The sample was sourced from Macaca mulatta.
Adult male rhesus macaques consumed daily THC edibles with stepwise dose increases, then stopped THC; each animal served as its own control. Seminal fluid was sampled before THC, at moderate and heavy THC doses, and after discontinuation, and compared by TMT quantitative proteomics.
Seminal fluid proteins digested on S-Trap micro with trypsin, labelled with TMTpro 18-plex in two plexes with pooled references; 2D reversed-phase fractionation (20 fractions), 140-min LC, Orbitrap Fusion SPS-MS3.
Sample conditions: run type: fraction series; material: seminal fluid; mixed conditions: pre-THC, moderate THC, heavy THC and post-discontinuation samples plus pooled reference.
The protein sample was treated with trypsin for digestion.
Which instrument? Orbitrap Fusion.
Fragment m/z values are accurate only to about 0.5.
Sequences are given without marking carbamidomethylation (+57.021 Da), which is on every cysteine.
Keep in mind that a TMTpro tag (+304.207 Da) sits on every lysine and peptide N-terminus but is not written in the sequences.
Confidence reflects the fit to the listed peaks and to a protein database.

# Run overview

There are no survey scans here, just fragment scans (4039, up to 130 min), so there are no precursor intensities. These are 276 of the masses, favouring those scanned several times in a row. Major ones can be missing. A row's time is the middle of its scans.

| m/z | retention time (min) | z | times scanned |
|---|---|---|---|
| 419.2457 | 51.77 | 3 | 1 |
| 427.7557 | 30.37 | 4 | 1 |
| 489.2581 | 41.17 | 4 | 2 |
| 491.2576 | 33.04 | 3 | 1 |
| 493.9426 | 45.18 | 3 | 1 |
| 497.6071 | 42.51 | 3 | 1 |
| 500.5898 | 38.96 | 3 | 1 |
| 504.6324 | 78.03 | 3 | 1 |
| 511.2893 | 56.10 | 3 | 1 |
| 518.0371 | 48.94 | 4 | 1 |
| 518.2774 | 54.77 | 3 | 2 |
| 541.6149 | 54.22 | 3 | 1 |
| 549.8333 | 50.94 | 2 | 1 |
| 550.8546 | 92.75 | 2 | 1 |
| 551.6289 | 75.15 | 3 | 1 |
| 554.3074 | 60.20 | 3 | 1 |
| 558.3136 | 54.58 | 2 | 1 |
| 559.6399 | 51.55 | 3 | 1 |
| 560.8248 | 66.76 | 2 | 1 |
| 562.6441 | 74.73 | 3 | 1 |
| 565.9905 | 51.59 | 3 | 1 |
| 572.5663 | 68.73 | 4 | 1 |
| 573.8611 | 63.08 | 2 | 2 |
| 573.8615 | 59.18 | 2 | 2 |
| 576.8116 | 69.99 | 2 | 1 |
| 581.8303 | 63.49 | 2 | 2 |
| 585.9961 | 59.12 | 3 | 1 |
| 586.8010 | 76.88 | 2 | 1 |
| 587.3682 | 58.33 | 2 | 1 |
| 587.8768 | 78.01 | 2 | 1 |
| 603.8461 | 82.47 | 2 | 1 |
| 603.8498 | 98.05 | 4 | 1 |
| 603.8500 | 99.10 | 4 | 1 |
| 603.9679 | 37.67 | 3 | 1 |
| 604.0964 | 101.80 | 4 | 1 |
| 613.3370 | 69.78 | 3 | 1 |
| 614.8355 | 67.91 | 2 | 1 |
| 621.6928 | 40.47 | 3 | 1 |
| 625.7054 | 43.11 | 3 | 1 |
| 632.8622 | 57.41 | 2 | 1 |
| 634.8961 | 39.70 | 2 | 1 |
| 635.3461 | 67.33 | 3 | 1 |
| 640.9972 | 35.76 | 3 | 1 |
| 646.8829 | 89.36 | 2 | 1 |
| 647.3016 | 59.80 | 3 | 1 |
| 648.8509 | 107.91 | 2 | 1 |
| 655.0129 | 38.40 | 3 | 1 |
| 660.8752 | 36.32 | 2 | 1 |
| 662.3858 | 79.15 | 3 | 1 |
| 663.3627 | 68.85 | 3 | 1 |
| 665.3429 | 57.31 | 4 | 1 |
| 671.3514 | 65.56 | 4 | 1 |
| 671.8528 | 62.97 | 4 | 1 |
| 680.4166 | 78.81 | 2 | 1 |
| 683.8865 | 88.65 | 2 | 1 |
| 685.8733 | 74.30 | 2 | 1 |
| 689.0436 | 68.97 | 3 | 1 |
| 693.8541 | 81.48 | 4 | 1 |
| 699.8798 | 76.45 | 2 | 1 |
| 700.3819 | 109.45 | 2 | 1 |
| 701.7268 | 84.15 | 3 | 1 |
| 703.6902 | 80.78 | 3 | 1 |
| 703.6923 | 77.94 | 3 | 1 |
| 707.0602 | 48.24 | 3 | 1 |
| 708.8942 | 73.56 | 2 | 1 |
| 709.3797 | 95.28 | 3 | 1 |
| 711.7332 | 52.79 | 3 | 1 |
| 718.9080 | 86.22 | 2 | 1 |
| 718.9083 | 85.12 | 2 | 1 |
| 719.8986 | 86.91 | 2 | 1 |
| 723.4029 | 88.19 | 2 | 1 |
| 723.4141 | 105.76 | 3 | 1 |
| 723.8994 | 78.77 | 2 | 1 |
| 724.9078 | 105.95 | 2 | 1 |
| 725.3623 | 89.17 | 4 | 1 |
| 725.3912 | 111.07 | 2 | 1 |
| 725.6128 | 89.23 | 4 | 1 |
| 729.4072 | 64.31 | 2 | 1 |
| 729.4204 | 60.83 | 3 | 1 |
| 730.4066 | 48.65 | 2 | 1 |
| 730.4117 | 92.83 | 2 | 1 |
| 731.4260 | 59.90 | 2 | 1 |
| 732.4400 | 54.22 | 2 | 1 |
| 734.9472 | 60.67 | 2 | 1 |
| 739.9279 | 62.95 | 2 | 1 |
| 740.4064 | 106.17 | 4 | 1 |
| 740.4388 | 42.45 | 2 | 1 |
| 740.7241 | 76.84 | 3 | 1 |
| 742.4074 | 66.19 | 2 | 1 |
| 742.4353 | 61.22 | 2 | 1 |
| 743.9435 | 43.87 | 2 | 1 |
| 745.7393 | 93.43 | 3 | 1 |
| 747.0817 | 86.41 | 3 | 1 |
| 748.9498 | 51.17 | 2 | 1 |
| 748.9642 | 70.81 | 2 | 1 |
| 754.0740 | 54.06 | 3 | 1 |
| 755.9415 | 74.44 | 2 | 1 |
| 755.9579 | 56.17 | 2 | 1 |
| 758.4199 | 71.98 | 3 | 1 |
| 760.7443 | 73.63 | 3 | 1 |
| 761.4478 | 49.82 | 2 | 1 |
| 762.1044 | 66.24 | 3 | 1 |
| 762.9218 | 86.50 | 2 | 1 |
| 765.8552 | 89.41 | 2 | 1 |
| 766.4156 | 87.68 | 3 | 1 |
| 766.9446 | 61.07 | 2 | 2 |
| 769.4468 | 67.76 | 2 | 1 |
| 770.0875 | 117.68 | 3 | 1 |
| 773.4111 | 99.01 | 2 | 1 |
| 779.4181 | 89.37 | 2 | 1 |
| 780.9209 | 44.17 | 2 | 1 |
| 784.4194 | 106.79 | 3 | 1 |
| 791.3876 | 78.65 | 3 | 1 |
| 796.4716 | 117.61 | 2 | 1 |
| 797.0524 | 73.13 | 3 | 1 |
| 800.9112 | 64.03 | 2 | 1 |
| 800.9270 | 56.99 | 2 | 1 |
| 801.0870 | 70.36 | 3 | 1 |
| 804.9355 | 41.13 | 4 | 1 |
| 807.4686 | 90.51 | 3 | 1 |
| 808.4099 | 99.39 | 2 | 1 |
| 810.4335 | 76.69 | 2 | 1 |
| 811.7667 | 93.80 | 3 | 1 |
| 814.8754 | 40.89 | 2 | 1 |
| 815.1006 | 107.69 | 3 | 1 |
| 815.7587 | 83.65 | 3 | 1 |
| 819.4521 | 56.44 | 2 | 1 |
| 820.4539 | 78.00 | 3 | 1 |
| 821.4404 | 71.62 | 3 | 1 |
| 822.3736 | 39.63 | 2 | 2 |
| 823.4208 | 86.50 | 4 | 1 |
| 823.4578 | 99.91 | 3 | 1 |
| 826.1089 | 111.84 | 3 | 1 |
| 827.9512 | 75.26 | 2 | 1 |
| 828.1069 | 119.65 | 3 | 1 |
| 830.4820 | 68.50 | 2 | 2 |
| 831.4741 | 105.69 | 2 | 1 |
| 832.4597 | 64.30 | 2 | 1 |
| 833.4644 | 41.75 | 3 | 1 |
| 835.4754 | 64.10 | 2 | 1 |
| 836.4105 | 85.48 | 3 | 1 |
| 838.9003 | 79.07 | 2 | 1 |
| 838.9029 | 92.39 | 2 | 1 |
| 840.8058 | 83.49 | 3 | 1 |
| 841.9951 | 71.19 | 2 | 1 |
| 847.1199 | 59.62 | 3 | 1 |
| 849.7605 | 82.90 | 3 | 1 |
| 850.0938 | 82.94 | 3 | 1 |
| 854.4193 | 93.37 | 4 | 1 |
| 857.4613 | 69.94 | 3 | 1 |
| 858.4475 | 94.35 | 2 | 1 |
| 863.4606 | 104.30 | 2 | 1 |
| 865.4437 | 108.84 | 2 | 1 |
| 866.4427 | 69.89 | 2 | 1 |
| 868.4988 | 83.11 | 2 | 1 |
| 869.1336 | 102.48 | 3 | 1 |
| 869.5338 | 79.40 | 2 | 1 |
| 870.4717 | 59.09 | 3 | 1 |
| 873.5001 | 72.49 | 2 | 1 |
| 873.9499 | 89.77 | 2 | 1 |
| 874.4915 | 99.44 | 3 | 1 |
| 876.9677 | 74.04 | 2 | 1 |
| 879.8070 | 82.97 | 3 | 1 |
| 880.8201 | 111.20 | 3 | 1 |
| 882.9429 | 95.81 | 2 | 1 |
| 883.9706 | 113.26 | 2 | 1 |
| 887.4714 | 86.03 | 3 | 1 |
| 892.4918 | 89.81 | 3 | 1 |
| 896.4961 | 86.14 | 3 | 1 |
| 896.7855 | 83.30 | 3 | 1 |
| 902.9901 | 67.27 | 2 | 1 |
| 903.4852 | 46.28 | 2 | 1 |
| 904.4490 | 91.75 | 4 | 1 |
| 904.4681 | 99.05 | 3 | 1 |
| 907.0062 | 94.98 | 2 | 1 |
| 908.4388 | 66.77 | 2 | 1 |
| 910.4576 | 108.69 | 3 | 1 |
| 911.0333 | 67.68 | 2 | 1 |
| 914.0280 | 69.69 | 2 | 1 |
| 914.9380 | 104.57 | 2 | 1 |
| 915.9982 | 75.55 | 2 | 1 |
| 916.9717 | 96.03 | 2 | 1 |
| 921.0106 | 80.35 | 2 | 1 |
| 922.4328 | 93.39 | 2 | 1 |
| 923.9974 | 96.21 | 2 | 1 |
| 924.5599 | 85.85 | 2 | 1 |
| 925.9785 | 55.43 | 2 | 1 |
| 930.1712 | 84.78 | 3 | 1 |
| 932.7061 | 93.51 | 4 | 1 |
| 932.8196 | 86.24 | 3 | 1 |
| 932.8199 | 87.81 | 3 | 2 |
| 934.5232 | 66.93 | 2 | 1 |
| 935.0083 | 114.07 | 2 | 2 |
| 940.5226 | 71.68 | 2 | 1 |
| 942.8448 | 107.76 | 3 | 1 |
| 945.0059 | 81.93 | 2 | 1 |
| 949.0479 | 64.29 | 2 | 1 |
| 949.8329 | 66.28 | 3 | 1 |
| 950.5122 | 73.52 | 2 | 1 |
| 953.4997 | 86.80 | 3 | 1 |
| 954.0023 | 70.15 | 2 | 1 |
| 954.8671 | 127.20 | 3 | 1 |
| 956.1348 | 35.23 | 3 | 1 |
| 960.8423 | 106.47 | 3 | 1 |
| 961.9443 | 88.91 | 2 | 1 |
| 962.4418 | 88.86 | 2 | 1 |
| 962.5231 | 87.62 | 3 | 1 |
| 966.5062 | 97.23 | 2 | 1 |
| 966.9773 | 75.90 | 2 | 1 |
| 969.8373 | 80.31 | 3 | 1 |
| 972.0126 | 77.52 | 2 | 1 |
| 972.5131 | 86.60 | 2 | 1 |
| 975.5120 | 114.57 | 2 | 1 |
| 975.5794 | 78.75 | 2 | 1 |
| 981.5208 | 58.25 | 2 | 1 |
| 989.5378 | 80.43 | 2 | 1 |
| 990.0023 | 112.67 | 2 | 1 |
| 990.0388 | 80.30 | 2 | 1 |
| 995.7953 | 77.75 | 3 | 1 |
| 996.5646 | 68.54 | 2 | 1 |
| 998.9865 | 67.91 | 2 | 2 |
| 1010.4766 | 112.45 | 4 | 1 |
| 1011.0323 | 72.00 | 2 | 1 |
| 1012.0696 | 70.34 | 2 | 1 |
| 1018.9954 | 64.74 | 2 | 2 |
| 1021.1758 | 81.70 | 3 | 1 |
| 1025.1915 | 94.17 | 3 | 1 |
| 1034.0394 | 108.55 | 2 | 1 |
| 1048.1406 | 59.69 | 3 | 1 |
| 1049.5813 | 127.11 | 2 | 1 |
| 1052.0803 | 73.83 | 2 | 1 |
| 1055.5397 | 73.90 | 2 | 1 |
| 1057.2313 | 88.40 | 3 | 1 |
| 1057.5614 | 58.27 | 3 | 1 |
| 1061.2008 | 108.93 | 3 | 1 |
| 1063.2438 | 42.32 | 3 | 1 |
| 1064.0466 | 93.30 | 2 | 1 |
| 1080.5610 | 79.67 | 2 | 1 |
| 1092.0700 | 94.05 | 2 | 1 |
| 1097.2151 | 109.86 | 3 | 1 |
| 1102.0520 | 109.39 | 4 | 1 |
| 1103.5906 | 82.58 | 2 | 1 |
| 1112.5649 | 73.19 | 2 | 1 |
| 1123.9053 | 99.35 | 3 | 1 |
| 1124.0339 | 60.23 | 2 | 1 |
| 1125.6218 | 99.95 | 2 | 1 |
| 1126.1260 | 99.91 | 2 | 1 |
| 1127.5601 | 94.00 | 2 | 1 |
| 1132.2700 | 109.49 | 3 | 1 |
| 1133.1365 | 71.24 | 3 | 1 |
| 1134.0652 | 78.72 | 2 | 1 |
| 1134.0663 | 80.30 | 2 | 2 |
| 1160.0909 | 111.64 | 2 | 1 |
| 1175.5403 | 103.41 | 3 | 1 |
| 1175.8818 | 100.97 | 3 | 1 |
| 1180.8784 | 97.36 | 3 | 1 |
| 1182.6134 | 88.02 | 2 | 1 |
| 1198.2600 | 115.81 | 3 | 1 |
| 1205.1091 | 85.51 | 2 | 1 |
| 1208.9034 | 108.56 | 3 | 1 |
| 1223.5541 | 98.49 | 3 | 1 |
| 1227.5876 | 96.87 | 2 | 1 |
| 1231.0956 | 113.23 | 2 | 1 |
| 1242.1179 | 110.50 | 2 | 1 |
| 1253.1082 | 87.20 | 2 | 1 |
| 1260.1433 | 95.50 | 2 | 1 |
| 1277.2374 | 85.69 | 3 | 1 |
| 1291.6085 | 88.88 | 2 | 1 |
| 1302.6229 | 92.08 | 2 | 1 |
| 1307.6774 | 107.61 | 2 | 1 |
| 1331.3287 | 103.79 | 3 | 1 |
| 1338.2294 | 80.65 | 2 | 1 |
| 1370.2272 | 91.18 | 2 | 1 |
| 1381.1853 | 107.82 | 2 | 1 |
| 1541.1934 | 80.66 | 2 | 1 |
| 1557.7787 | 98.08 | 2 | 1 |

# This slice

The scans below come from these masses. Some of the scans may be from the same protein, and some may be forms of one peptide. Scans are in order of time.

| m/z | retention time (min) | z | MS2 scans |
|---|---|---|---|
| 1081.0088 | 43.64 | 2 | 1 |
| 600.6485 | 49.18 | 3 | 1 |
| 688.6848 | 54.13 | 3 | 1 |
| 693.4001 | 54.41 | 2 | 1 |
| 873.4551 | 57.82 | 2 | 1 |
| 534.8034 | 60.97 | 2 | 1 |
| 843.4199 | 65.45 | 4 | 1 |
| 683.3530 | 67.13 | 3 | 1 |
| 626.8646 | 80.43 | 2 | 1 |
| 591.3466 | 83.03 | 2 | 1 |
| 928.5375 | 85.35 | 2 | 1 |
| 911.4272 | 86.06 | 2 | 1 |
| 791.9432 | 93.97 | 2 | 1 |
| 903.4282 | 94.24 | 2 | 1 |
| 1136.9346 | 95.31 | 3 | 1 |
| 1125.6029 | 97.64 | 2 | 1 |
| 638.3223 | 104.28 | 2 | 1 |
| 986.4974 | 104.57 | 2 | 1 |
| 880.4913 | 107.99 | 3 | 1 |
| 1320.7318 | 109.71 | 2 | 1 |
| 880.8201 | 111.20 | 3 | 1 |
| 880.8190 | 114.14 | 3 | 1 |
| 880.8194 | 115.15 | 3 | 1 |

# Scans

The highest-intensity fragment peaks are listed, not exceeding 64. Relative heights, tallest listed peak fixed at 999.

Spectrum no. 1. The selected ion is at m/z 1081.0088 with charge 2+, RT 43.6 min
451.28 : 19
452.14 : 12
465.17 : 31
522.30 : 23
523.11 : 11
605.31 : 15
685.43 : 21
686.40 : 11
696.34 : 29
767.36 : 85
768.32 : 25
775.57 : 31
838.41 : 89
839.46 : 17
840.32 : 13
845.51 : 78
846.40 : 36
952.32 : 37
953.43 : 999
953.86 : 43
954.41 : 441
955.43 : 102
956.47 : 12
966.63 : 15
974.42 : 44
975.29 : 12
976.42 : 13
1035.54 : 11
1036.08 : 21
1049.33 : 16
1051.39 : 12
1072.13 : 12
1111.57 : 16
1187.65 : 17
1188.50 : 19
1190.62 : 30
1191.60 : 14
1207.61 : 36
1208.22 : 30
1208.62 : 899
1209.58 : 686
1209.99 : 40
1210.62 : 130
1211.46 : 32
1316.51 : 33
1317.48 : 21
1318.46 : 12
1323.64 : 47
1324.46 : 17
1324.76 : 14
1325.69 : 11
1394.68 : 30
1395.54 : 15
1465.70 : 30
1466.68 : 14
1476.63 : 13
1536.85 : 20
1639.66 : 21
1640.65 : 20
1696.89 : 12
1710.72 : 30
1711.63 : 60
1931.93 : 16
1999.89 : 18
Assignment: CCAAADPHECYAK
Confidence: 99%
Source protein: Albumin (ALB, Q28522)
Peak assignments: {"451.28": "y1+", "465.17": "b1+", "522.30": "y2+", "685.43": "y3+", "686.40": "y3+ iso1", "696.34": "b3+", "767.36": "b4+", "768.32": "b4+ iso1", "838.41": "b5+", "839.46": "b5+ iso1", "845.51": "y4+", "846.40": "y4+ iso1", "953.43": "b6+", "974.42": "y5+", "975.29": "y5+ iso1", "1190.62": "y7-H2O+", "1208.62": "y7+", "1209.58": "y7+ iso1", "1316.51": "b9+", "1317.48": "b9+ iso1", "1323.64": "y8+", "1324.46": "y8+ iso1", "1394.68": "y9+", "1395.54": "y9+ iso1", "1465.70": "y10+", "1466.68": "y10+ iso1", "1476.63": "b10+", "1536.85": "y11+", "1639.66": "b11+", "1640.65": "b11+ iso1", "1710.72": "b12+"}

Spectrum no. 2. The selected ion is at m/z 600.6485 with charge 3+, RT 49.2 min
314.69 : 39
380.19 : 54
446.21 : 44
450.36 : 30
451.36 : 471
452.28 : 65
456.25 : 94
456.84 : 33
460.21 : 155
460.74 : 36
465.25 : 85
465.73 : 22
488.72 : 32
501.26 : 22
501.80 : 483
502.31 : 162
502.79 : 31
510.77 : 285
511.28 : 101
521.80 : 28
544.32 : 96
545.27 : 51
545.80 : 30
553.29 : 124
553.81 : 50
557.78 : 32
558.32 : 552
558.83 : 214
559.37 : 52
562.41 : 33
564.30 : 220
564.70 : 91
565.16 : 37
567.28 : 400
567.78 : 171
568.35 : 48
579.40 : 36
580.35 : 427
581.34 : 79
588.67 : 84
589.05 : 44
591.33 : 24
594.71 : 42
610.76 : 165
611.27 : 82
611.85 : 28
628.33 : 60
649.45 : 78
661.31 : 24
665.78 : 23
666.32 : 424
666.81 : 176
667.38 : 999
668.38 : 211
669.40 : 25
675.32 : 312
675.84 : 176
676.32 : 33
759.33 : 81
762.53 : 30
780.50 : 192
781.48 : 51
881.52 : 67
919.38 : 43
Assignment: HADMCTLSEK
Confidence: 99%
Source protein: Albumin (ALB, Q28522)
Peak assignments: {"451.36": "y1+", "452.28": "y1+ iso1", "460.21": "b5++", "501.80": "b6-H2O++", "510.77": "b6++", "558.32": "b7-H2O++", "567.28": "b7++", "580.35": "y2+", "581.34": "y2+ iso1", "610.76": "b8++", "628.33": "b3+", "666.32": "b9-H2O++", "667.38": "y3+", "668.38": "y3+ iso1", "675.32": "b9++", "759.33": "b4+", "780.50": "y4+", "781.48": "y4+ iso1", "881.52": "y5+", "919.38": "b5+"}

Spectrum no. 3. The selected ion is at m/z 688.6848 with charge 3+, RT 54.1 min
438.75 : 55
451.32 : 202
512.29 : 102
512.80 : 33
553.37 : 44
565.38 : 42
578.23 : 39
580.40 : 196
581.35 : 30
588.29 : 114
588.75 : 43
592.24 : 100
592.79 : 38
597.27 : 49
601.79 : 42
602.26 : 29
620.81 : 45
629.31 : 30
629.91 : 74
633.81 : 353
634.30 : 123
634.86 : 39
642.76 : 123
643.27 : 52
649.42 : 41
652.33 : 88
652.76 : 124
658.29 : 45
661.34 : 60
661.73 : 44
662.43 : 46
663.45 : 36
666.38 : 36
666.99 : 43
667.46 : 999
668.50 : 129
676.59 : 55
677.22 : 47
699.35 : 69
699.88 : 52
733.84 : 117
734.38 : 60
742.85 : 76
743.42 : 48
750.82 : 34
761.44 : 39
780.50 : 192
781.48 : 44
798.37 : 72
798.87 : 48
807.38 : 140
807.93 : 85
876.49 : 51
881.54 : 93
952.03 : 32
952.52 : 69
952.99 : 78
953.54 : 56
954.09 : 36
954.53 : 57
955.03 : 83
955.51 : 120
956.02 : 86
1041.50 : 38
Against scan 2, this peptide measures about 264.11 Da heavier. The peaks in common include that scan's y1+, y2+, y3+, y4+ and y5+. Moved by the same mass, divided by the ion's charge: that scan's b5++ to 592.24 (b7++ here), b6++ to 642.76 (b8++ here), b7++ to 699.35 (b9++ here), b8++ to 742.85 (b10++ here), b9++ to 807.38 (b11++ here).
Assignment: TFHADM[Oxidation]CTLSEK
Confidence: 99%
Source protein: Albumin (ALB, Q28522)
Peak assignments: {"451.32": "y1+", "512.29": "b6++ or y6-H2O++", "553.37": "b2+", "580.40": "y2+", "581.35": "y2+ iso1", "592.24": "b7++", "633.81": "b8-H2O++", "642.76": "b8++", "649.42": "y3-H2O+", "652.76": "y8++", "667.46": "y3+", "668.50": "y3+ iso1", "699.35": "b9++", "733.84": "b10-H2O++", "742.85": "b10++", "761.44": "b4+", "780.50": "y4+", "781.48": "y4+ iso1", "807.38": "b11++", "876.49": "b5+", "881.54": "y5+", "1041.50": "y6+"}

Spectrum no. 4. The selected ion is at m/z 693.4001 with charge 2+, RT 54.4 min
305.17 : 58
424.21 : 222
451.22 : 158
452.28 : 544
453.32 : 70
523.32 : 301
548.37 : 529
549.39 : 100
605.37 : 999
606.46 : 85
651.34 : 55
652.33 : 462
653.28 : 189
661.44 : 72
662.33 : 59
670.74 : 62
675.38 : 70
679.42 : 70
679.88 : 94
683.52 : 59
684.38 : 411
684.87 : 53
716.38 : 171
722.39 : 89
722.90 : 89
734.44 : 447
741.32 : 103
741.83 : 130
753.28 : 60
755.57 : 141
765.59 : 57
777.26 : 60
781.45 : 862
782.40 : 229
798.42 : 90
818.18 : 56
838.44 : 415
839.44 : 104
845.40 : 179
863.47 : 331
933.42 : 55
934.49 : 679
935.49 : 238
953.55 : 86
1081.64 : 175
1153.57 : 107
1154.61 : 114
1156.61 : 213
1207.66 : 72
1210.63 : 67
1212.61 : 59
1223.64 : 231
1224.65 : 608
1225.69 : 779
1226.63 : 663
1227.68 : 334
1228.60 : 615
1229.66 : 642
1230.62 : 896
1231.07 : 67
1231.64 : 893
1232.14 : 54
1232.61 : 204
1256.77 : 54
Assignment: FAEEGPK
Confidence: 99%
Source protein: Albumin (ALB, Q28522)
Peak assignments: {"424.21": "a1+", "451.22": "y1+", "452.28": "b1+", "453.32": "b1+ iso1", "523.32": "b2+", "548.37": "y2+", "549.39": "y2+ iso1", "605.37": "y3+", "606.46": "y3+ iso1", "652.33": "b3+", "653.28": "b3+ iso1", "684.38": "parent-H2O++", "716.38": "y4-H2O+", "734.44": "y4+", "781.45": "b4+", "782.40": "b4+ iso1", "838.44": "b5+", "839.44": "b5+ iso1", "845.40": "y5-H2O+", "863.47": "y5+", "934.49": "y6+", "935.49": "b6+"}

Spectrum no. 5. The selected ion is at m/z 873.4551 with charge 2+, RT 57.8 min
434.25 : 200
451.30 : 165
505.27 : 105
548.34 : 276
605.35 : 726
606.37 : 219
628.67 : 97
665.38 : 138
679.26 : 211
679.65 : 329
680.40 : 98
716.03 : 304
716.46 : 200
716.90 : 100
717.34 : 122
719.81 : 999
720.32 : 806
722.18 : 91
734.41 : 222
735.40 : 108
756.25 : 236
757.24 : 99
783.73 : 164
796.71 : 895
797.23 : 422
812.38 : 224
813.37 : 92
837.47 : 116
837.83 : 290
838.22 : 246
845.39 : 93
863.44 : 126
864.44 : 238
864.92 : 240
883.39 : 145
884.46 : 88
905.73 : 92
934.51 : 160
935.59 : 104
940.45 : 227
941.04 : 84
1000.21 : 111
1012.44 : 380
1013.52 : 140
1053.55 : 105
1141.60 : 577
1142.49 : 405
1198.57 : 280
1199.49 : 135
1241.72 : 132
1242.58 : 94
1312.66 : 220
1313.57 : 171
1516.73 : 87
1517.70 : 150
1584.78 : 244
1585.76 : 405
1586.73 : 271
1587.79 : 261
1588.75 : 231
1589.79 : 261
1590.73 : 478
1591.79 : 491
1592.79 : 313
Relative to scan 4, this peptide measures about 360.11 Da heavier. Recurring here: that scan's y1+, y2+, y3+, y4+, y5+ and y6+. Shifted by that mass: that scan's b1+ to 812.38 (b4+ here), b2+ to 883.39 (b5+ here), b3+ to 1012.44 (b6+ here), b4+ to 1141.60 (b7+ here), b5+ to 1198.57 (b8+ here).
Assignment: EACFAEEGPK
Confidence: 99%
Source protein: Albumin (ALB, Q28522)
Peak assignments: {"434.25": "b1+", "451.30": "y1+", "505.27": "b2+", "548.34": "y2+", "605.35": "y3+", "606.37": "y3+ iso1", "665.38": "b3+", "734.41": "y4+", "735.40": "y4+ iso1", "812.38": "b4+", "813.37": "b4+ iso1", "863.44": "y5+", "864.44": "parent-H2O++", "883.39": "b5+", "884.46": "b5+ iso1", "934.51": "y6+", "935.59": "y6+ iso1", "1012.44": "b6+", "1013.52": "b6+ iso1", "1141.60": "b7+", "1142.49": "b7+ iso1", "1198.57": "b8+", "1199.49": "b8+ iso1", "1241.72": "y8+", "1242.58": "y8+ iso1", "1312.66": "y9+", "1313.57": "y9+ iso1"}

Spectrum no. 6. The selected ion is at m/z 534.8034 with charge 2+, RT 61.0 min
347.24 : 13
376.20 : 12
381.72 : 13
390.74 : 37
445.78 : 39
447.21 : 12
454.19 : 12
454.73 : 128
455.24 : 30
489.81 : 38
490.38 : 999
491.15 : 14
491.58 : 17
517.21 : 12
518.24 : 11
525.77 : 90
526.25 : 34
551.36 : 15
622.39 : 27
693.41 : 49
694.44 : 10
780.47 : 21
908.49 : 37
Assignment: FVAASQAA
Confidence: 90%
Source protein: Albumin (ALB, Q28522)
Peak assignments: {"525.77": "parent-H2O++", "551.36": "b2+", "622.39": "b3+", "693.41": "b4+", "694.44": "b4+ iso1", "780.47": "b5+", "908.49": "b6+"}

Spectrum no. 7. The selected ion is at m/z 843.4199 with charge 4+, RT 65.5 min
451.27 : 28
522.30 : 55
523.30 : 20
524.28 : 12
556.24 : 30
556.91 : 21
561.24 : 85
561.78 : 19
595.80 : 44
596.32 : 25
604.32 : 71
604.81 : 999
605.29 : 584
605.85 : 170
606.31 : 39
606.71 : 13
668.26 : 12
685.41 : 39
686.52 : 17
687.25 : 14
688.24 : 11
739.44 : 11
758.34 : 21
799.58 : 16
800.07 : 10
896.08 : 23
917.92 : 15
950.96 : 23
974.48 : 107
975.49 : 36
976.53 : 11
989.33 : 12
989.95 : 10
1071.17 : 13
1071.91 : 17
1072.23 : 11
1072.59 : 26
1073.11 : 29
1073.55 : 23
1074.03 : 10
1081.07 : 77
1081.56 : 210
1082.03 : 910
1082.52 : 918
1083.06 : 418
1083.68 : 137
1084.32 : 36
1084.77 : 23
Against scan 1, this peptide measures about 1209.65 Da heavier. The peaks in common include scan 1's y1+, y2+, y3+ and y5+.
Assignment: AYEATLEKCCAAADPHECYAK
Confidence: 99%
Source protein: Albumin (ALB, Q28522)
Peak assignments: {"451.27": "y1+", "522.30": "y2+", "523.30": "y2+ iso1", "556.24": "y6++", "604.81": "y7++", "685.41": "y3+", "686.52": "y3+ iso1", "974.48": "y5+", "975.49": "y5+ iso1", "1073.11": "b14-H2O++", "1082.03": "b14++", "1082.52": "b7+"}

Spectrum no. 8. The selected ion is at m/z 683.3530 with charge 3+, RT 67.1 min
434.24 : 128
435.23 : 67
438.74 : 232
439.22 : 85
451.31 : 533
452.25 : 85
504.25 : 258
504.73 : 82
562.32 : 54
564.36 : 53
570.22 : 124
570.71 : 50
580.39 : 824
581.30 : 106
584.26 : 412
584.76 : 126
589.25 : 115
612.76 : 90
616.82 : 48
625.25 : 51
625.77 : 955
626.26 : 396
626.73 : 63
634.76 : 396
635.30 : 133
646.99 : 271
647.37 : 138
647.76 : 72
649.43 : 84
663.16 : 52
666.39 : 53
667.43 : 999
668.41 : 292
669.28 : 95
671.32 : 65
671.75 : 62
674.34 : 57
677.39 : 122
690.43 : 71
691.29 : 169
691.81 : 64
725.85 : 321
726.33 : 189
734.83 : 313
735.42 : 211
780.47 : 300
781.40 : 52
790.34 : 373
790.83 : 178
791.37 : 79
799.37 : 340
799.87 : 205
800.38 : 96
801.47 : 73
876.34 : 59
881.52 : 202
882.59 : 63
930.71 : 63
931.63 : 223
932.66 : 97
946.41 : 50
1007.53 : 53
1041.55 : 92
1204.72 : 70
Relative to scan 3, this peptide measures about 16.00 Da lighter. Shared peaks include that scan's b5+, y1+, y2+, y3+, y4+, y5+ and y6+. Moved by the same mass, divided by the ion's charge: that scan's b7++ to 584.26, b8++ to 634.76, b9++ to 691.29, b10++ to 734.83, b11++ to 799.37.
Assignment: TFHADMCTLSEK
Confidence: 99%
Source protein: Albumin (ALB, Q28522)
Peak assignments: {"434.24": "y1-NH3+", "438.74": "b5++", "451.31": "y1+", "452.25": "y1+ iso1", "504.25": "b6++", "562.32": "y2-H2O+", "580.39": "y2+", "581.30": "y2+ iso1", "584.26": "b7++", "625.77": "b8-H2O++", "634.76": "b8++", "649.43": "y3-H2O+", "667.43": "y3+", "668.41": "y3+ iso1", "677.39": "parent-H2O+++", "690.43": "b3+", "691.29": "b9++", "725.85": "b10-H2O++", "734.83": "b10++", "780.47": "y4+", "781.40": "y4+ iso1", "790.34": "b11-H2O++", "799.37": "b11++", "876.34": "b5+", "881.52": "y5+", "882.59": "y5+ iso1", "1007.53": "b6+", "1041.55": "y6+"}

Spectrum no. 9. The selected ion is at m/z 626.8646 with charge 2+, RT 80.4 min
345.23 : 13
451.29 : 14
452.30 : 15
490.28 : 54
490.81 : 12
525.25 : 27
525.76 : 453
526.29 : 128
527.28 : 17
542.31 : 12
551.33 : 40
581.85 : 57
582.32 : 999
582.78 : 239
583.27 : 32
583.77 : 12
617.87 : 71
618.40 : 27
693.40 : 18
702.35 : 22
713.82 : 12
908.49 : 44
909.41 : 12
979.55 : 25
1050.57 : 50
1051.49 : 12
Relative to scan 6, the neutral mass is about 184.12 Da heavier. Shared peaks include that scan's b2+, b4+ and b6+.
Assignment: FVAASQAALA
Confidence: 90%
Source protein: Albumin (ALB, Q28522)
Peak assignments: {"345.23": "y4+", "452.30": "b1+", "542.31": "y6-H2O+", "551.33": "b2+", "617.87": "parent-H2O++", "693.40": "b4+", "702.35": "y8+", "908.49": "b6+", "909.41": "b6+ iso1", "979.55": "b7+", "1050.57": "b8+", "1051.49": "b8+ iso1"}

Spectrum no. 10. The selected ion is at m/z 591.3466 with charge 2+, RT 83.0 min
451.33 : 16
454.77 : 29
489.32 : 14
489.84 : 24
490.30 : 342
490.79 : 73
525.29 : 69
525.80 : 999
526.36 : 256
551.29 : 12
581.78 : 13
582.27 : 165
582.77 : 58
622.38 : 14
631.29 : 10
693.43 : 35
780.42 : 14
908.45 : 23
Compared with scan 9, this peptide measures about 71.04 Da lighter. The peaks in common include that scan's b2+, b4+ and b6+.
Assignment: FVAASQAAL
Confidence: 90%
Source protein: Albumin (ALB, Q28522)
Peak assignments: {"551.29": "b2+", "582.27": "parent-H2O++", "622.38": "b3+", "693.43": "b4+", "780.42": "b5+", "908.45": "b6+"}

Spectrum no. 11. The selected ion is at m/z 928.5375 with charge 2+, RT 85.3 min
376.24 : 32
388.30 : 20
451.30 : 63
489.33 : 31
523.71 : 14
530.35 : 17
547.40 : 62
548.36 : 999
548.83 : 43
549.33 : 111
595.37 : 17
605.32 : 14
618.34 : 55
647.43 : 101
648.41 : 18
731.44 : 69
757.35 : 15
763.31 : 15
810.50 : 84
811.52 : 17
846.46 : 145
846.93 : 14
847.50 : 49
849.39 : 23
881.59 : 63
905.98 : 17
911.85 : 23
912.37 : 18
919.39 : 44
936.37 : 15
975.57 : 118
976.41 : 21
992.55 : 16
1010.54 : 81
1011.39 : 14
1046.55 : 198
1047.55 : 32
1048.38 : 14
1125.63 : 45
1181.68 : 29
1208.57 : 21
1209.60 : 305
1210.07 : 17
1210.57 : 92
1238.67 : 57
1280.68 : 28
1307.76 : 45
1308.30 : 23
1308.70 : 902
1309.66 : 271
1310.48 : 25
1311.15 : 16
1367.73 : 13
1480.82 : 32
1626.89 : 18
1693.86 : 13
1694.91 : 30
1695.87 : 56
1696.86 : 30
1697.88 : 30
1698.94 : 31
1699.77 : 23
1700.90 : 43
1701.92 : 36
Assignment: ALELDEAYVPK
Confidence: 99%
Source protein: Albumin (ALB, Q28522)
Peak assignments: {"376.24": "b1+", "451.30": "y1+", "489.33": "b2+", "530.35": "y2-H2O+", "548.36": "y2+", "618.34": "b3+", "647.43": "y3+", "648.41": "y3+ iso1", "731.44": "b4+", "810.50": "y4+", "811.52": "y4+ iso1", "846.46": "b5+", "881.59": "y5+", "975.57": "b6+", "976.41": "b6+ iso1", "992.55": "y6-H2O+", "1010.54": "y6+", "1011.39": "y6+ iso1", "1046.55": "b7+", "1047.55": "b7+ iso1", "1125.63": "y7+", "1181.68": "a8+", "1209.60": "b8+", "1238.67": "y8+", "1280.68": "a9+", "1308.70": "b9+", "1309.66": "b9+ iso1", "1480.82": "y10+"}

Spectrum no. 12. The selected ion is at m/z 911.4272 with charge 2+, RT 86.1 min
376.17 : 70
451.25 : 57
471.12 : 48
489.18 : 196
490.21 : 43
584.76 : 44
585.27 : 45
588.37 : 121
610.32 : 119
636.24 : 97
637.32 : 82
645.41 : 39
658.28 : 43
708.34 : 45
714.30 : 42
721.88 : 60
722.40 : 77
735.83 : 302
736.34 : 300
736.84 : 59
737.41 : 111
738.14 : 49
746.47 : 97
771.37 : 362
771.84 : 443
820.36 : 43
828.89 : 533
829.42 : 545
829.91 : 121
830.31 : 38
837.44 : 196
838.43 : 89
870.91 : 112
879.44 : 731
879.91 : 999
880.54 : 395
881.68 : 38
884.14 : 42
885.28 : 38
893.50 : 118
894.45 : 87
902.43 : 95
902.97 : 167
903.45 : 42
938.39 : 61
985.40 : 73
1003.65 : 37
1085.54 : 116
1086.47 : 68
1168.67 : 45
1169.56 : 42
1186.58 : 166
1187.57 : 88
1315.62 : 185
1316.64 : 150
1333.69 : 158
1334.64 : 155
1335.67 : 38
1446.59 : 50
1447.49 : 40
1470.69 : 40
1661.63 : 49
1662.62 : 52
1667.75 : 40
Assignment: AFNAETFTFHADM[Oxidation]
Confidence: 99%
Source protein: Albumin (ALB, Q28522)
Peak assignments: {"376.17": "b1+", "471.12": "y4-H2O+", "489.18": "y4+", "490.21": "y4+ iso1", "636.24": "y5+", "637.32": "b3+", "708.34": "b4+", "735.83": "b10++", "771.84": "b11++", "820.36": "b5-NH3+", "828.89": "b12++", "837.44": "b5+", "838.43": "b5+ iso1", "902.43": "parent-H2O++", "938.39": "b6+", "985.40": "y8+", "1085.54": "b7+", "1086.47": "b7+ iso1", "1168.67": "b8-H2O+", "1186.58": "b8+", "1187.57": "b8+ iso1", "1315.62": "b9-H2O+", "1333.69": "b9+", "1334.64": "b9+ iso1", "1446.59": "y12+", "1447.49": "y12+ iso1", "1470.69": "b10+"}

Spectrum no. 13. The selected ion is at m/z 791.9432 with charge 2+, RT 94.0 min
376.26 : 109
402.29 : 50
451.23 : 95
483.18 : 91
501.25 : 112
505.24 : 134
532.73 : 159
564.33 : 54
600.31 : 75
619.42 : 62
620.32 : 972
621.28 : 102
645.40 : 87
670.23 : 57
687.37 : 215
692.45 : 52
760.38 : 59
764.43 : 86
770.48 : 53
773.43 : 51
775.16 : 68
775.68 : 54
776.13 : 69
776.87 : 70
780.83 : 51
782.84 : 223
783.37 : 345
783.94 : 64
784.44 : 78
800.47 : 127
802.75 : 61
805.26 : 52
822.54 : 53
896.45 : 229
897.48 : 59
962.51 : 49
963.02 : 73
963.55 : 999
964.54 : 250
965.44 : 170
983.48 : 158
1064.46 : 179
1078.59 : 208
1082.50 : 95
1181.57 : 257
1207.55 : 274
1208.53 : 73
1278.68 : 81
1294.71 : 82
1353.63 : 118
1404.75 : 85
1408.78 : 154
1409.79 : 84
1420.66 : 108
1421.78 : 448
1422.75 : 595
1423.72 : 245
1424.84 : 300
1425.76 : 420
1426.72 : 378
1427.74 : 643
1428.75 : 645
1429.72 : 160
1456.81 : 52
Assignment: AEDYLSVVLNR
Confidence: 99%
Source protein: Albumin (ALB, Q28522)
Peak assignments: {"376.26": "b1+", "402.29": "y3+", "501.25": "y4+", "505.24": "b2+", "600.31": "y5+", "620.32": "b3+", "621.28": "b3+ iso1", "687.37": "y6+", "782.84": "parent-H2O++", "800.47": "y7+", "896.45": "b5+", "897.48": "b5+ iso1", "963.55": "y8+", "964.54": "y8+ iso1", "983.48": "b6+", "1064.46": "b7-H2O+", "1078.59": "y9+", "1082.50": "b7+", "1181.57": "b8+", "1207.55": "y10+", "1208.53": "y10+ iso1", "1294.71": "b9+", "1408.78": "b10+", "1409.79": "b10+ iso1"}

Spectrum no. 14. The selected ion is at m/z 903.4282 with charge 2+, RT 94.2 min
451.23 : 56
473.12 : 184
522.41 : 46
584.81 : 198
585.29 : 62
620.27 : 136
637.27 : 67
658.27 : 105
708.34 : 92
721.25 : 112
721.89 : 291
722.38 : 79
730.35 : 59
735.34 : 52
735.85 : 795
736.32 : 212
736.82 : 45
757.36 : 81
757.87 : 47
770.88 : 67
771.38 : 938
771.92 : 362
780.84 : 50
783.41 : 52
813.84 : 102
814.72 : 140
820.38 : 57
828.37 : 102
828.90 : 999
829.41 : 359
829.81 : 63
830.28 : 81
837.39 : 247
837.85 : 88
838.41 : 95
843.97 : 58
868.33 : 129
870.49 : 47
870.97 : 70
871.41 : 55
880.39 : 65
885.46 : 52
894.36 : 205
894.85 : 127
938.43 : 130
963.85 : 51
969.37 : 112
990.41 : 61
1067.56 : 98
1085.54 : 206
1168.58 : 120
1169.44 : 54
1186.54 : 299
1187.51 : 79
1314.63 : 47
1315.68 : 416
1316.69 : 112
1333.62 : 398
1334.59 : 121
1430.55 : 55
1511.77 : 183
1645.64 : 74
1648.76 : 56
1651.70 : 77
Compared with scan 12, this peptide measures about 16.00 Da lighter. Shared peaks include scan 12's b5+, b6+, b7+, b8+, b9+, b10++, b11++ and b12++. Moved by the same mass: scan 12's y4+ to 473.12, y8+ to 969.37, y12+ to 1430.55.
Assignment: AFNAETFTFHADM
Confidence: 99%
Source protein: Albumin (ALB, Q28522)
Peak assignments: {"473.12": "y4+", "585.29": "y10++", "620.27": "b3-NH3+ or y5+", "637.27": "b3+", "708.34": "b4+", "721.25": "y6+", "735.85": "b10++", "771.38": "b11++", "820.38": "b5-NH3+", "828.90": "b12++", "837.39": "b5+", "868.33": "y7+", "894.36": "parent-H2O++", "938.43": "b6+", "969.37": "y8+", "1067.56": "b7-H2O+", "1085.54": "b7+", "1168.58": "b8-H2O+", "1186.54": "b8+", "1187.51": "b8+ iso1", "1315.68": "b9-H2O+", "1316.69": "b9-H2O+ iso1", "1333.62": "b9+", "1334.59": "b9+ iso1", "1430.55": "y12+"}

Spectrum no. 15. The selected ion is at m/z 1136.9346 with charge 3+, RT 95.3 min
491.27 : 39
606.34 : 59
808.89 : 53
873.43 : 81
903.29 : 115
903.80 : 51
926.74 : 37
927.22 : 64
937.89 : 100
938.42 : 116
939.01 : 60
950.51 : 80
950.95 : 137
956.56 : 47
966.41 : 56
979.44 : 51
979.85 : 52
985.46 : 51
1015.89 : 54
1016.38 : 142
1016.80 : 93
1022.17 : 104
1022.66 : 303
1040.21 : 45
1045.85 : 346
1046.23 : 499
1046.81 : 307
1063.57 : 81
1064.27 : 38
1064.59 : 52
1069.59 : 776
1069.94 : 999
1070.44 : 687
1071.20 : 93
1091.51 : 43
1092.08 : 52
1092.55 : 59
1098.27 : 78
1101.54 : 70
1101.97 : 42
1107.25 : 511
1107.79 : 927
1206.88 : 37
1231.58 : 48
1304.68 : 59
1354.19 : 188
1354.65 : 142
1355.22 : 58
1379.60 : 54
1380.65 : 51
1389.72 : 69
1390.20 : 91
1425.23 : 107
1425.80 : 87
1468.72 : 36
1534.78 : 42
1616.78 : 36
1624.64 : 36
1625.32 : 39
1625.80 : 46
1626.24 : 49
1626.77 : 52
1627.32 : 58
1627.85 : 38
Assignment: ADDKEACFAEEGPKFVAASQAALA
Confidence: 90%
Source protein: Albumin (ALB, Q28522)
Peak assignments: {"491.27": "b2+", "606.34": "b3+", "808.89": "b9++", "873.43": "b10++", "903.29": "b16+++", "938.42": "b11++", "950.95": "b18+++", "966.41": "b12++", "1016.38": "b20-H2O+++", "1022.66": "b20+++", "1046.23": "b21+++", "1069.94": "b22+++", "1107.25": "b23+++", "1304.68": "b15++", "1354.19": "b16++", "1390.20": "b17++", "1425.23": "b18++", "1468.72": "b19++", "1534.78": "y13+", "1616.78": "b9+"}

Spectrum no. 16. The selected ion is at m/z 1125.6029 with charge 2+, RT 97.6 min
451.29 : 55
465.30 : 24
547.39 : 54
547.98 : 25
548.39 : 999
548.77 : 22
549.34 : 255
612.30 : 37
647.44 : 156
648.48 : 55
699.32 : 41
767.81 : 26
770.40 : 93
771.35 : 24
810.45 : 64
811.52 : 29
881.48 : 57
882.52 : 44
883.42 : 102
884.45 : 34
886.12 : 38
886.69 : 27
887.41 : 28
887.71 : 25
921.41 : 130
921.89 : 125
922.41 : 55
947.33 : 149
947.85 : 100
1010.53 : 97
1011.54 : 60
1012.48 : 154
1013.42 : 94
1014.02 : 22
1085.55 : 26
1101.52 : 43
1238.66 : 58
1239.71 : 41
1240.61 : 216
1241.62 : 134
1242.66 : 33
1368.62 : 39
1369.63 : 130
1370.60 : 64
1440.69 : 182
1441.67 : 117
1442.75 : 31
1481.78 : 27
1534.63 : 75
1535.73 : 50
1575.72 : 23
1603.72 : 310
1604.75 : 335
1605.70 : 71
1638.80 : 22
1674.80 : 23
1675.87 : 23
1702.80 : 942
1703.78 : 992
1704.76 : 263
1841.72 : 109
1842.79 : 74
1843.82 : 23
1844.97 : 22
Relative to scan 11, the neutral mass is about 394.13 Da heavier. Recurring here: scan 11's y1+, y2+, y3+, y4+, y5+, y6+ and y8+. Shifted by that mass: scan 11's b1+ to 770.40 (b4+ here), b2+ to 883.42 (b5+ here), b3+ to 1012.48 (b6+ here), b5+ to 1240.61 (b8+ here), b6+ to 1369.63 (b9+ here).
Assignment: CFSALELDEAYVPK
Confidence: 99%
Source protein: Albumin (ALB, Q28522)
Peak assignments: {"451.29": "y1+", "465.30": "b1+", "548.39": "y2+", "612.30": "b2+", "647.44": "y3+", "648.48": "y3+ iso1", "699.32": "b3+", "770.40": "b4+", "771.35": "b4+ iso1", "810.45": "y4+", "811.52": "y4+ iso1", "881.48": "y5+", "883.42": "b5+", "884.45": "b5+ iso1", "1010.53": "y6+", "1011.54": "y6+ iso1", "1012.48": "b6+", "1013.42": "b6+ iso1", "1238.66": "y8+", "1239.71": "y8+ iso1", "1240.61": "b8+", "1241.62": "b8+ iso1", "1369.63": "b9+", "1370.60": "b9+ iso1", "1440.69": "b10+", "1441.67": "b10+ iso1", "1575.72": "a11+", "1603.72": "b11+", "1604.75": "b11+ iso1", "1638.80": "y12+", "1674.80": "a12+", "1702.80": "b12+", "1703.78": "b12+ iso1"}

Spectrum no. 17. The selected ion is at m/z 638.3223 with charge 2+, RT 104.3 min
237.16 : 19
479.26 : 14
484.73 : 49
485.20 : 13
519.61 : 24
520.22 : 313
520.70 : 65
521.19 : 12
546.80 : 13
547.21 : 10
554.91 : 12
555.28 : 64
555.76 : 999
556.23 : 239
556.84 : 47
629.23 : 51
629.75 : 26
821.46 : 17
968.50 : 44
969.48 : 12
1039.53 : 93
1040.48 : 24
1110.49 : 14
Assignment: GVMDNFAAF
Confidence: 90%
Source protein: Albumin (ALB, Q28522)
Peak assignments: {"237.16": "y2+", "629.23": "parent-H2O++", "821.46": "b5+", "968.50": "b6+", "969.48": "b6+ iso1", "1039.53": "b7+", "1040.48": "b7+ iso1", "1110.49": "b8+"}

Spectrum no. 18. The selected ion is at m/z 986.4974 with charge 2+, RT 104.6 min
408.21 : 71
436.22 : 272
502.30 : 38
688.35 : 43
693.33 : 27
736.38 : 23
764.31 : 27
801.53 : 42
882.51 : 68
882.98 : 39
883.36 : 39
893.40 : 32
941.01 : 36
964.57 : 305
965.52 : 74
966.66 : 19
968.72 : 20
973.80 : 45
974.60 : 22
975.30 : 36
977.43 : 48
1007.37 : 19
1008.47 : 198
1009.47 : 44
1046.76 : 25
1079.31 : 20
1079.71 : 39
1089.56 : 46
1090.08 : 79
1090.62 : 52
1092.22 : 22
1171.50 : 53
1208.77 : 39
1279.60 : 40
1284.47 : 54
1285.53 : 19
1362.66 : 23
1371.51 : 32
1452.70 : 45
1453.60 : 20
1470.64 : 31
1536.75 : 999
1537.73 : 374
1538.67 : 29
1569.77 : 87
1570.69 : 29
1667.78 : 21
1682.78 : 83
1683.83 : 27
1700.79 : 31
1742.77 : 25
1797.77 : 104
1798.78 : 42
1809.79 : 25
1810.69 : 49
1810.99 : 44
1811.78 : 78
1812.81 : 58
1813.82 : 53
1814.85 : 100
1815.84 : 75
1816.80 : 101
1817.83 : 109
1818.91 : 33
Assignment: MPCAEDYLSVVLN[Deamidated]R
Confidence: 95%
Source protein: Albumin (ALB, Q28522)
Peak assignments: {"408.21": "a1+", "436.22": "b1+", "502.30": "y4+", "688.35": "y6+", "693.33": "b3+", "736.38": "a4+", "764.31": "b4+", "801.53": "y7+", "893.40": "b5+", "964.57": "y8+", "965.52": "y8+ iso1", "1008.47": "b6+", "1009.47": "b6+ iso1", "1079.71": "y9+", "1171.50": "b7+", "1279.60": "y11+", "1284.47": "b8+", "1285.53": "b8+ iso1", "1371.51": "b9+", "1452.70": "b10-H2O+", "1453.60": "b10-H2O+ iso1", "1470.64": "b10+", "1536.75": "y13+", "1537.73": "y13+ iso1", "1569.77": "b11+", "1570.69": "b11+ iso1", "1682.78": "b12+", "1683.83": "b12+ iso1", "1797.77": "b13+", "1798.78": "b13+ iso1"}

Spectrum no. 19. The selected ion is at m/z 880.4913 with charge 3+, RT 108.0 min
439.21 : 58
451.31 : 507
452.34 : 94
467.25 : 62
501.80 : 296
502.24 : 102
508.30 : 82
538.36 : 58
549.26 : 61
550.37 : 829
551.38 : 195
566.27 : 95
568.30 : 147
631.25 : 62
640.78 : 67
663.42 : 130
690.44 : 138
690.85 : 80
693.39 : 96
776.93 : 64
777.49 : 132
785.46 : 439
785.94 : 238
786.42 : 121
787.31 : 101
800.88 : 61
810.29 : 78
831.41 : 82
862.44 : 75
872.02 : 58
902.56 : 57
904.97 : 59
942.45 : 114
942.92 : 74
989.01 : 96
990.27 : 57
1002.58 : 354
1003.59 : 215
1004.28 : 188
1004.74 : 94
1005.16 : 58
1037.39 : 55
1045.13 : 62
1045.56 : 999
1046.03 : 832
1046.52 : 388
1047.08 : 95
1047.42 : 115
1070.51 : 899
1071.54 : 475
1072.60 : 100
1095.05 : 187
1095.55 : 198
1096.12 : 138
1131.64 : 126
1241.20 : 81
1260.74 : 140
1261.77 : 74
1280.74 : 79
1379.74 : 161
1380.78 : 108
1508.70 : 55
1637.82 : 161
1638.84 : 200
Assignment: VFDEFQPLVEEPQNLVK
Confidence: 99%
Source protein: Albumin (ALB, Q28522)
Peak assignments: {"451.31": "y1+", "452.34": "y1+ iso1", "501.80": "y6++", "550.37": "y2+", "566.27": "y7++", "640.78": "b8++", "663.42": "y3+", "690.44": "b9++", "777.49": "y4+", "785.46": "y11++", "942.45": "b5+", "989.01": "b14++", "1002.58": "y6+", "1003.59": "y6+ iso1", "1045.13": "y15++", "1046.03": "b15++", "1070.51": "b6+", "1071.54": "b6+ iso1", "1095.55": "b16++", "1131.64": "y7+", "1260.74": "y8+", "1261.77": "y8+ iso1", "1280.74": "b8+", "1379.74": "b9+", "1380.78": "b9+ iso1", "1508.70": "b10+", "1637.82": "b11+", "1638.84": "b11+ iso1"}

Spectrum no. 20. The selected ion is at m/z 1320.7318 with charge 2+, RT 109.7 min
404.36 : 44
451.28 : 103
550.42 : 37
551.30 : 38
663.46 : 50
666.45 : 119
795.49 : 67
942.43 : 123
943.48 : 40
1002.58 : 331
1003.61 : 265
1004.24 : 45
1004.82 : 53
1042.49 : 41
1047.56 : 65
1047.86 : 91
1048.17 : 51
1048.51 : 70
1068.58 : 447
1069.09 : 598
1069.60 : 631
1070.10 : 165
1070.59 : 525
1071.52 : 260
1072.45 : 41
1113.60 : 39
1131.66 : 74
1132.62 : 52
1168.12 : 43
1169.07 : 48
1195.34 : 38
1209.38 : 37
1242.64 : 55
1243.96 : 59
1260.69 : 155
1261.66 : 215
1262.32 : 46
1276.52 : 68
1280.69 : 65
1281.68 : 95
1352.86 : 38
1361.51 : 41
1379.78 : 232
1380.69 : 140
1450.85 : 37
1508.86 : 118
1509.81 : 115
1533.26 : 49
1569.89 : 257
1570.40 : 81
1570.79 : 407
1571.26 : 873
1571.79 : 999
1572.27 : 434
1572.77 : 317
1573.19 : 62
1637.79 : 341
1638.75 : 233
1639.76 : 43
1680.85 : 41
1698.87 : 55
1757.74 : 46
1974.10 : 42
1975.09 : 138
Assignment: VFDEFQPLVEEPQNLVK isolated at M+1
Confidence: 85%
Not ruled out: anything else 15%
Source protein: Albumin (ALB, Q28522)
Peak assignments: {"404.36": "b1+", "451.28": "y1+", "550.42": "y2+", "551.30": "b2+", "663.46": "y3+", "666.45": "b3+", "795.49": "b4+", "942.43": "b5+", "943.48": "b5+ iso1", "1002.58": "y6+", "1003.61": "y6+ iso1", "1042.49": "a6+", "1113.60": "y7-H2O+", "1131.66": "y7+", "1132.62": "y7+ iso1", "1242.64": "y8-H2O+", "1260.69": "y8+", "1280.69": "b8+", "1379.78": "b9+", "1380.69": "b9+ iso1", "1508.86": "b10+", "1509.81": "b10+ iso1", "1569.89": "y11+", "1637.79": "b11+", "1638.75": "b11+ iso1", "1680.85": "y12-NH3+", "1974.10": "y14+"}

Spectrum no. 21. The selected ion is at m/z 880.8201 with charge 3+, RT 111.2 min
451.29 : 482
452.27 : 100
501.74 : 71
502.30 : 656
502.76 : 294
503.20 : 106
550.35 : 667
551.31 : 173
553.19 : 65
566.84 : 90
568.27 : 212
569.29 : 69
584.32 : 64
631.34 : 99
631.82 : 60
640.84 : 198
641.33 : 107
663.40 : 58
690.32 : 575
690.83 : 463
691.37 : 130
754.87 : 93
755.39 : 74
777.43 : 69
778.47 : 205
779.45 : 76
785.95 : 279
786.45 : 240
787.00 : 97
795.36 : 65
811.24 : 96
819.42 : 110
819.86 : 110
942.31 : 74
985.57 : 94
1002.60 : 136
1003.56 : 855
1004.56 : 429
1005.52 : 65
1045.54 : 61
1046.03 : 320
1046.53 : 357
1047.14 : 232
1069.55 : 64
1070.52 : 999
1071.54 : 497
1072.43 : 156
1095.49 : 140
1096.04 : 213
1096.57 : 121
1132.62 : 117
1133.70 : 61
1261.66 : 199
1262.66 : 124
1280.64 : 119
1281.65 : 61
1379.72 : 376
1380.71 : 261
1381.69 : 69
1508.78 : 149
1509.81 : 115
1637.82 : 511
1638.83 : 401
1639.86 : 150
Compared with scan 19, this peptide measures about 0.99 Da heavier. Shared peaks include scan 19's b11+, b16++, y1+, y2+, y3+, y6++, y11++ and y15++.
Assignment: VFDEFQPLVEEPQN[Deamidated]LVK
Confidence: 80%
Not ruled out: VFDEFQPLVEEPQ[Deamidated]NLVK 15%
Positional isomers that this scan does not fully resolve.
Source protein: Albumin (ALB, Q28522)
Peak assignments (best match): {"451.29": "y1+", "452.27": "y1+ iso1", "502.30": "y6++", "550.35": "y2+", "566.84": "y7++", "584.32": "b7++", "631.34": "y8++", "640.84": "b8++", "663.40": "y3+", "690.32": "b9++", "754.87": "b10++", "778.47": "y4+", "779.45": "y4+ iso1", "785.95": "y11++", "795.36": "b4+", "819.42": "b11++", "985.57": "y6-H2O+", "1003.56": "y6+", "1004.56": "y6+ iso1", "1045.54": "y15++", "1046.53": "b15++", "1070.52": "b6+", "1071.54": "b6+ iso1", "1096.04": "b16++", "1132.62": "y7+", "1133.70": "y7+ iso1", "1261.66": "y8+", "1280.64": "b8+", "1281.65": "b8+ iso1", "1379.72": "b9+", "1380.71": "b9+ iso1", "1508.78": "b10+", "1509.81": "b10+ iso1", "1637.82": "b11+", "1638.83": "b11+ iso1"}

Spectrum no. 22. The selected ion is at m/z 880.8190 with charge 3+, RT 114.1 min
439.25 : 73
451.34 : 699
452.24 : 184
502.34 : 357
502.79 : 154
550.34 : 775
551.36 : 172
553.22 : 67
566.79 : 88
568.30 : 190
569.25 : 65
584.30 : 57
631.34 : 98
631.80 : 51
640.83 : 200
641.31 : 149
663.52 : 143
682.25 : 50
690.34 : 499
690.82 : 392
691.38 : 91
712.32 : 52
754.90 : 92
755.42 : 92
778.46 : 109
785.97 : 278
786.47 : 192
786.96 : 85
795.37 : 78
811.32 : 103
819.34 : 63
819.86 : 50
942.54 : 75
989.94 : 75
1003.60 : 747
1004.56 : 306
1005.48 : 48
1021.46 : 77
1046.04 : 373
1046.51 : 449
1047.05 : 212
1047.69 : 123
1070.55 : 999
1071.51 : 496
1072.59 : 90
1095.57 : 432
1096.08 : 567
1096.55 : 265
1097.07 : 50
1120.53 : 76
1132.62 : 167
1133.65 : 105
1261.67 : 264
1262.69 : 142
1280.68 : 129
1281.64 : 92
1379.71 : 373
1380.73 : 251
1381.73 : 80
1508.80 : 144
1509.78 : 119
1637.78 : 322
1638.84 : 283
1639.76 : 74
Against scan 19, the neutral mass is about 0.98 Da heavier. Shared peaks include scan 19's b9++, b10+, b11+, b15++, b16++, y1+, y2+ and y3+.
Assignment: VFDEFQPLVEEPQN[Deamidated]LVK
Confidence: 95%
Not ruled out: VFDEFQPLVEEPQ[Deamidated]NLVK 5%
Positional isomers that this scan does not fully resolve.
Source protein: Albumin (ALB, Q28522)
Peak assignments (best match): {"451.34": "y1+", "452.24": "y1+ iso1", "502.34": "y6++", "550.34": "y2+", "566.79": "y7++", "584.30": "b7++", "631.34": "y8++", "640.83": "b8++", "663.52": "y3+", "690.34": "b9++", "754.90": "b10++", "778.46": "y4+", "785.97": "y11++", "795.37": "b4+", "819.34": "b11++", "942.54": "b5+", "989.94": "b14++", "1003.60": "y6+", "1004.56": "y6+ iso1", "1046.51": "b15++", "1070.55": "b6+", "1071.51": "b6+ iso1", "1095.57": "b16++", "1132.62": "y7+", "1133.65": "y7+ iso1", "1261.67": "y8+", "1280.68": "b8+", "1281.64": "b8+ iso1", "1379.71": "b9+", "1380.73": "b9+ iso1", "1508.80": "b10+", "1509.78": "b10+ iso1", "1637.78": "b11+", "1638.84": "b11+ iso1"}

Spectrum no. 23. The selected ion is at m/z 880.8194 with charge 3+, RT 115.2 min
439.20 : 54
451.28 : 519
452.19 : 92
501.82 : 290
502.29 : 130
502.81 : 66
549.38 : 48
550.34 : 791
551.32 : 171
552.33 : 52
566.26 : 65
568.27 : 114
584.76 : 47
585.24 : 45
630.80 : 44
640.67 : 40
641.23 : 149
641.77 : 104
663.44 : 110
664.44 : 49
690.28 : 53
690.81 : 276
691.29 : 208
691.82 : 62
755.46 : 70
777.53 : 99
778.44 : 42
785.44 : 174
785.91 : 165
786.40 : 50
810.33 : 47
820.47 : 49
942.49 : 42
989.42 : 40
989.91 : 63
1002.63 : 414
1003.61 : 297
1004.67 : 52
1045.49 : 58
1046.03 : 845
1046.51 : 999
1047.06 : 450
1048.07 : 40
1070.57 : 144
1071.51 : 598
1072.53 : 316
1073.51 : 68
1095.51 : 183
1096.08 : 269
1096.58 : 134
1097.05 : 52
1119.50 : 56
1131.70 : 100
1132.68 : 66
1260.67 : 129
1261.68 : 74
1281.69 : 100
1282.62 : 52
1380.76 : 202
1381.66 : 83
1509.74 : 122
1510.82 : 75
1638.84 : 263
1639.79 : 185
The same precursor as scan 22. A modification may sit on another residue here, which would move the fragments between the two sites. Recurring here: scan 22's b5+, b8++, b9++, b15++, b16++, y1+, y2+ and y3+.
Assignment: VFDEFQ[Deamidated]PLVEEPQNLVK
Confidence: 95%
Source protein: Albumin (ALB, Q28522)
Peak assignments: {"451.28": "y1+", "452.19": "y1+ iso1", "501.82": "y6++", "550.34": "y2+", "566.26": "y7++", "630.80": "y8++", "641.23": "b8++", "663.44": "y3+", "664.44": "y3+ iso1", "690.81": "b9++", "755.46": "b10++", "777.53": "y4+", "778.44": "y4+ iso1", "785.44": "y11++", "942.49": "b5+", "989.42": "b14++", "1002.63": "y6+", "1003.61": "y6+ iso1", "1045.49": "y15++", "1046.51": "b15++", "1071.51": "b6+", "1072.53": "b6+ iso1", "1095.51": "b16++", "1131.70": "y7+", "1132.68": "y7+ iso1", "1260.67": "y8+", "1261.68": "y8+ iso1", "1281.69": "b8+", "1282.62": "b8+ iso1", "1380.76": "b9+", "1381.66": "b9+ iso1", "1509.74": "b10+", "1510.82": "b10+ iso1", "1638.84": "b11+", "1639.79": "b11+ iso1"}

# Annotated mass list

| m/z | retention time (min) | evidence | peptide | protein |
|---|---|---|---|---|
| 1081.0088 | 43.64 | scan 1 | CCAAADPHECYAK | ALB |
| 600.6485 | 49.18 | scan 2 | HADMCTLSEK | ALB |
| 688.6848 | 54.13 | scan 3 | TFHADM[Oxidation]CTLSEK | ALB |
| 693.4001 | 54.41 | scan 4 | FAEEGPK | ALB |
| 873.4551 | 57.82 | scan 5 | EACFAEEGPK | ALB |
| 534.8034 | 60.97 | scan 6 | FVAASQAA | ALB |
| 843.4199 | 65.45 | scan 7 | AYEATLEKCCAAADPHECYAK | ALB |
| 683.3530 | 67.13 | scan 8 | TFHADMCTLSEK | ALB |
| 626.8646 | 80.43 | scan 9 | FVAASQAALA | ALB |
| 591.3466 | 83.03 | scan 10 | FVAASQAAL | ALB |
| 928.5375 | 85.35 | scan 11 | ALELDEAYVPK | ALB |
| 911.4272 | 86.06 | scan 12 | AFNAETFTFHADM[Oxidation] | ALB |
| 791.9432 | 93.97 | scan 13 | AEDYLSVVLNR | ALB |
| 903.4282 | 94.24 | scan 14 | AFNAETFTFHADM | ALB |
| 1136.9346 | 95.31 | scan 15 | ADDKEACFAEEGPKFVAASQAALA | ALB |
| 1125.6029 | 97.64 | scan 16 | CFSALELDEAYVPK | ALB |
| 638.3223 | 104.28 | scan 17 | GVMDNFAAF | ALB |
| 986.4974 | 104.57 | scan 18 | MPCAEDYLSVVLN[Deamidated]R | ALB |
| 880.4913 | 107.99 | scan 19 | VFDEFQPLVEEPQNLVK | ALB |
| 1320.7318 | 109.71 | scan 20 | VFDEFQPLVEEPQNLVK isolated at M+1 | ALB |
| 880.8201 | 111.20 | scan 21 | VFDEFQPLVEEPQN[Deamidated]LVK (site uncertain) | ALB |
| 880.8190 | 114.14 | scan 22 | VFDEFQPLVEEPQN[Deamidated]LVK (site uncertain) | ALB |
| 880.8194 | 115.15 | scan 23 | VFDEFQ[Deamidated]PLVEEPQNLVK | ALB |

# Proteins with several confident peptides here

- Scans 1, 2, 3, 4, 5, 6, 7, 8, 9, 10, 11, 12, 13, 14, 15, 16, 17, 18, 19, 20, 21, 22 and 23: 17 peptides of Albumin (ALB, Q28522). These scans cover residues 368-405, 462-475, 503-535, 562-570 and 577-600 of its 600 residues.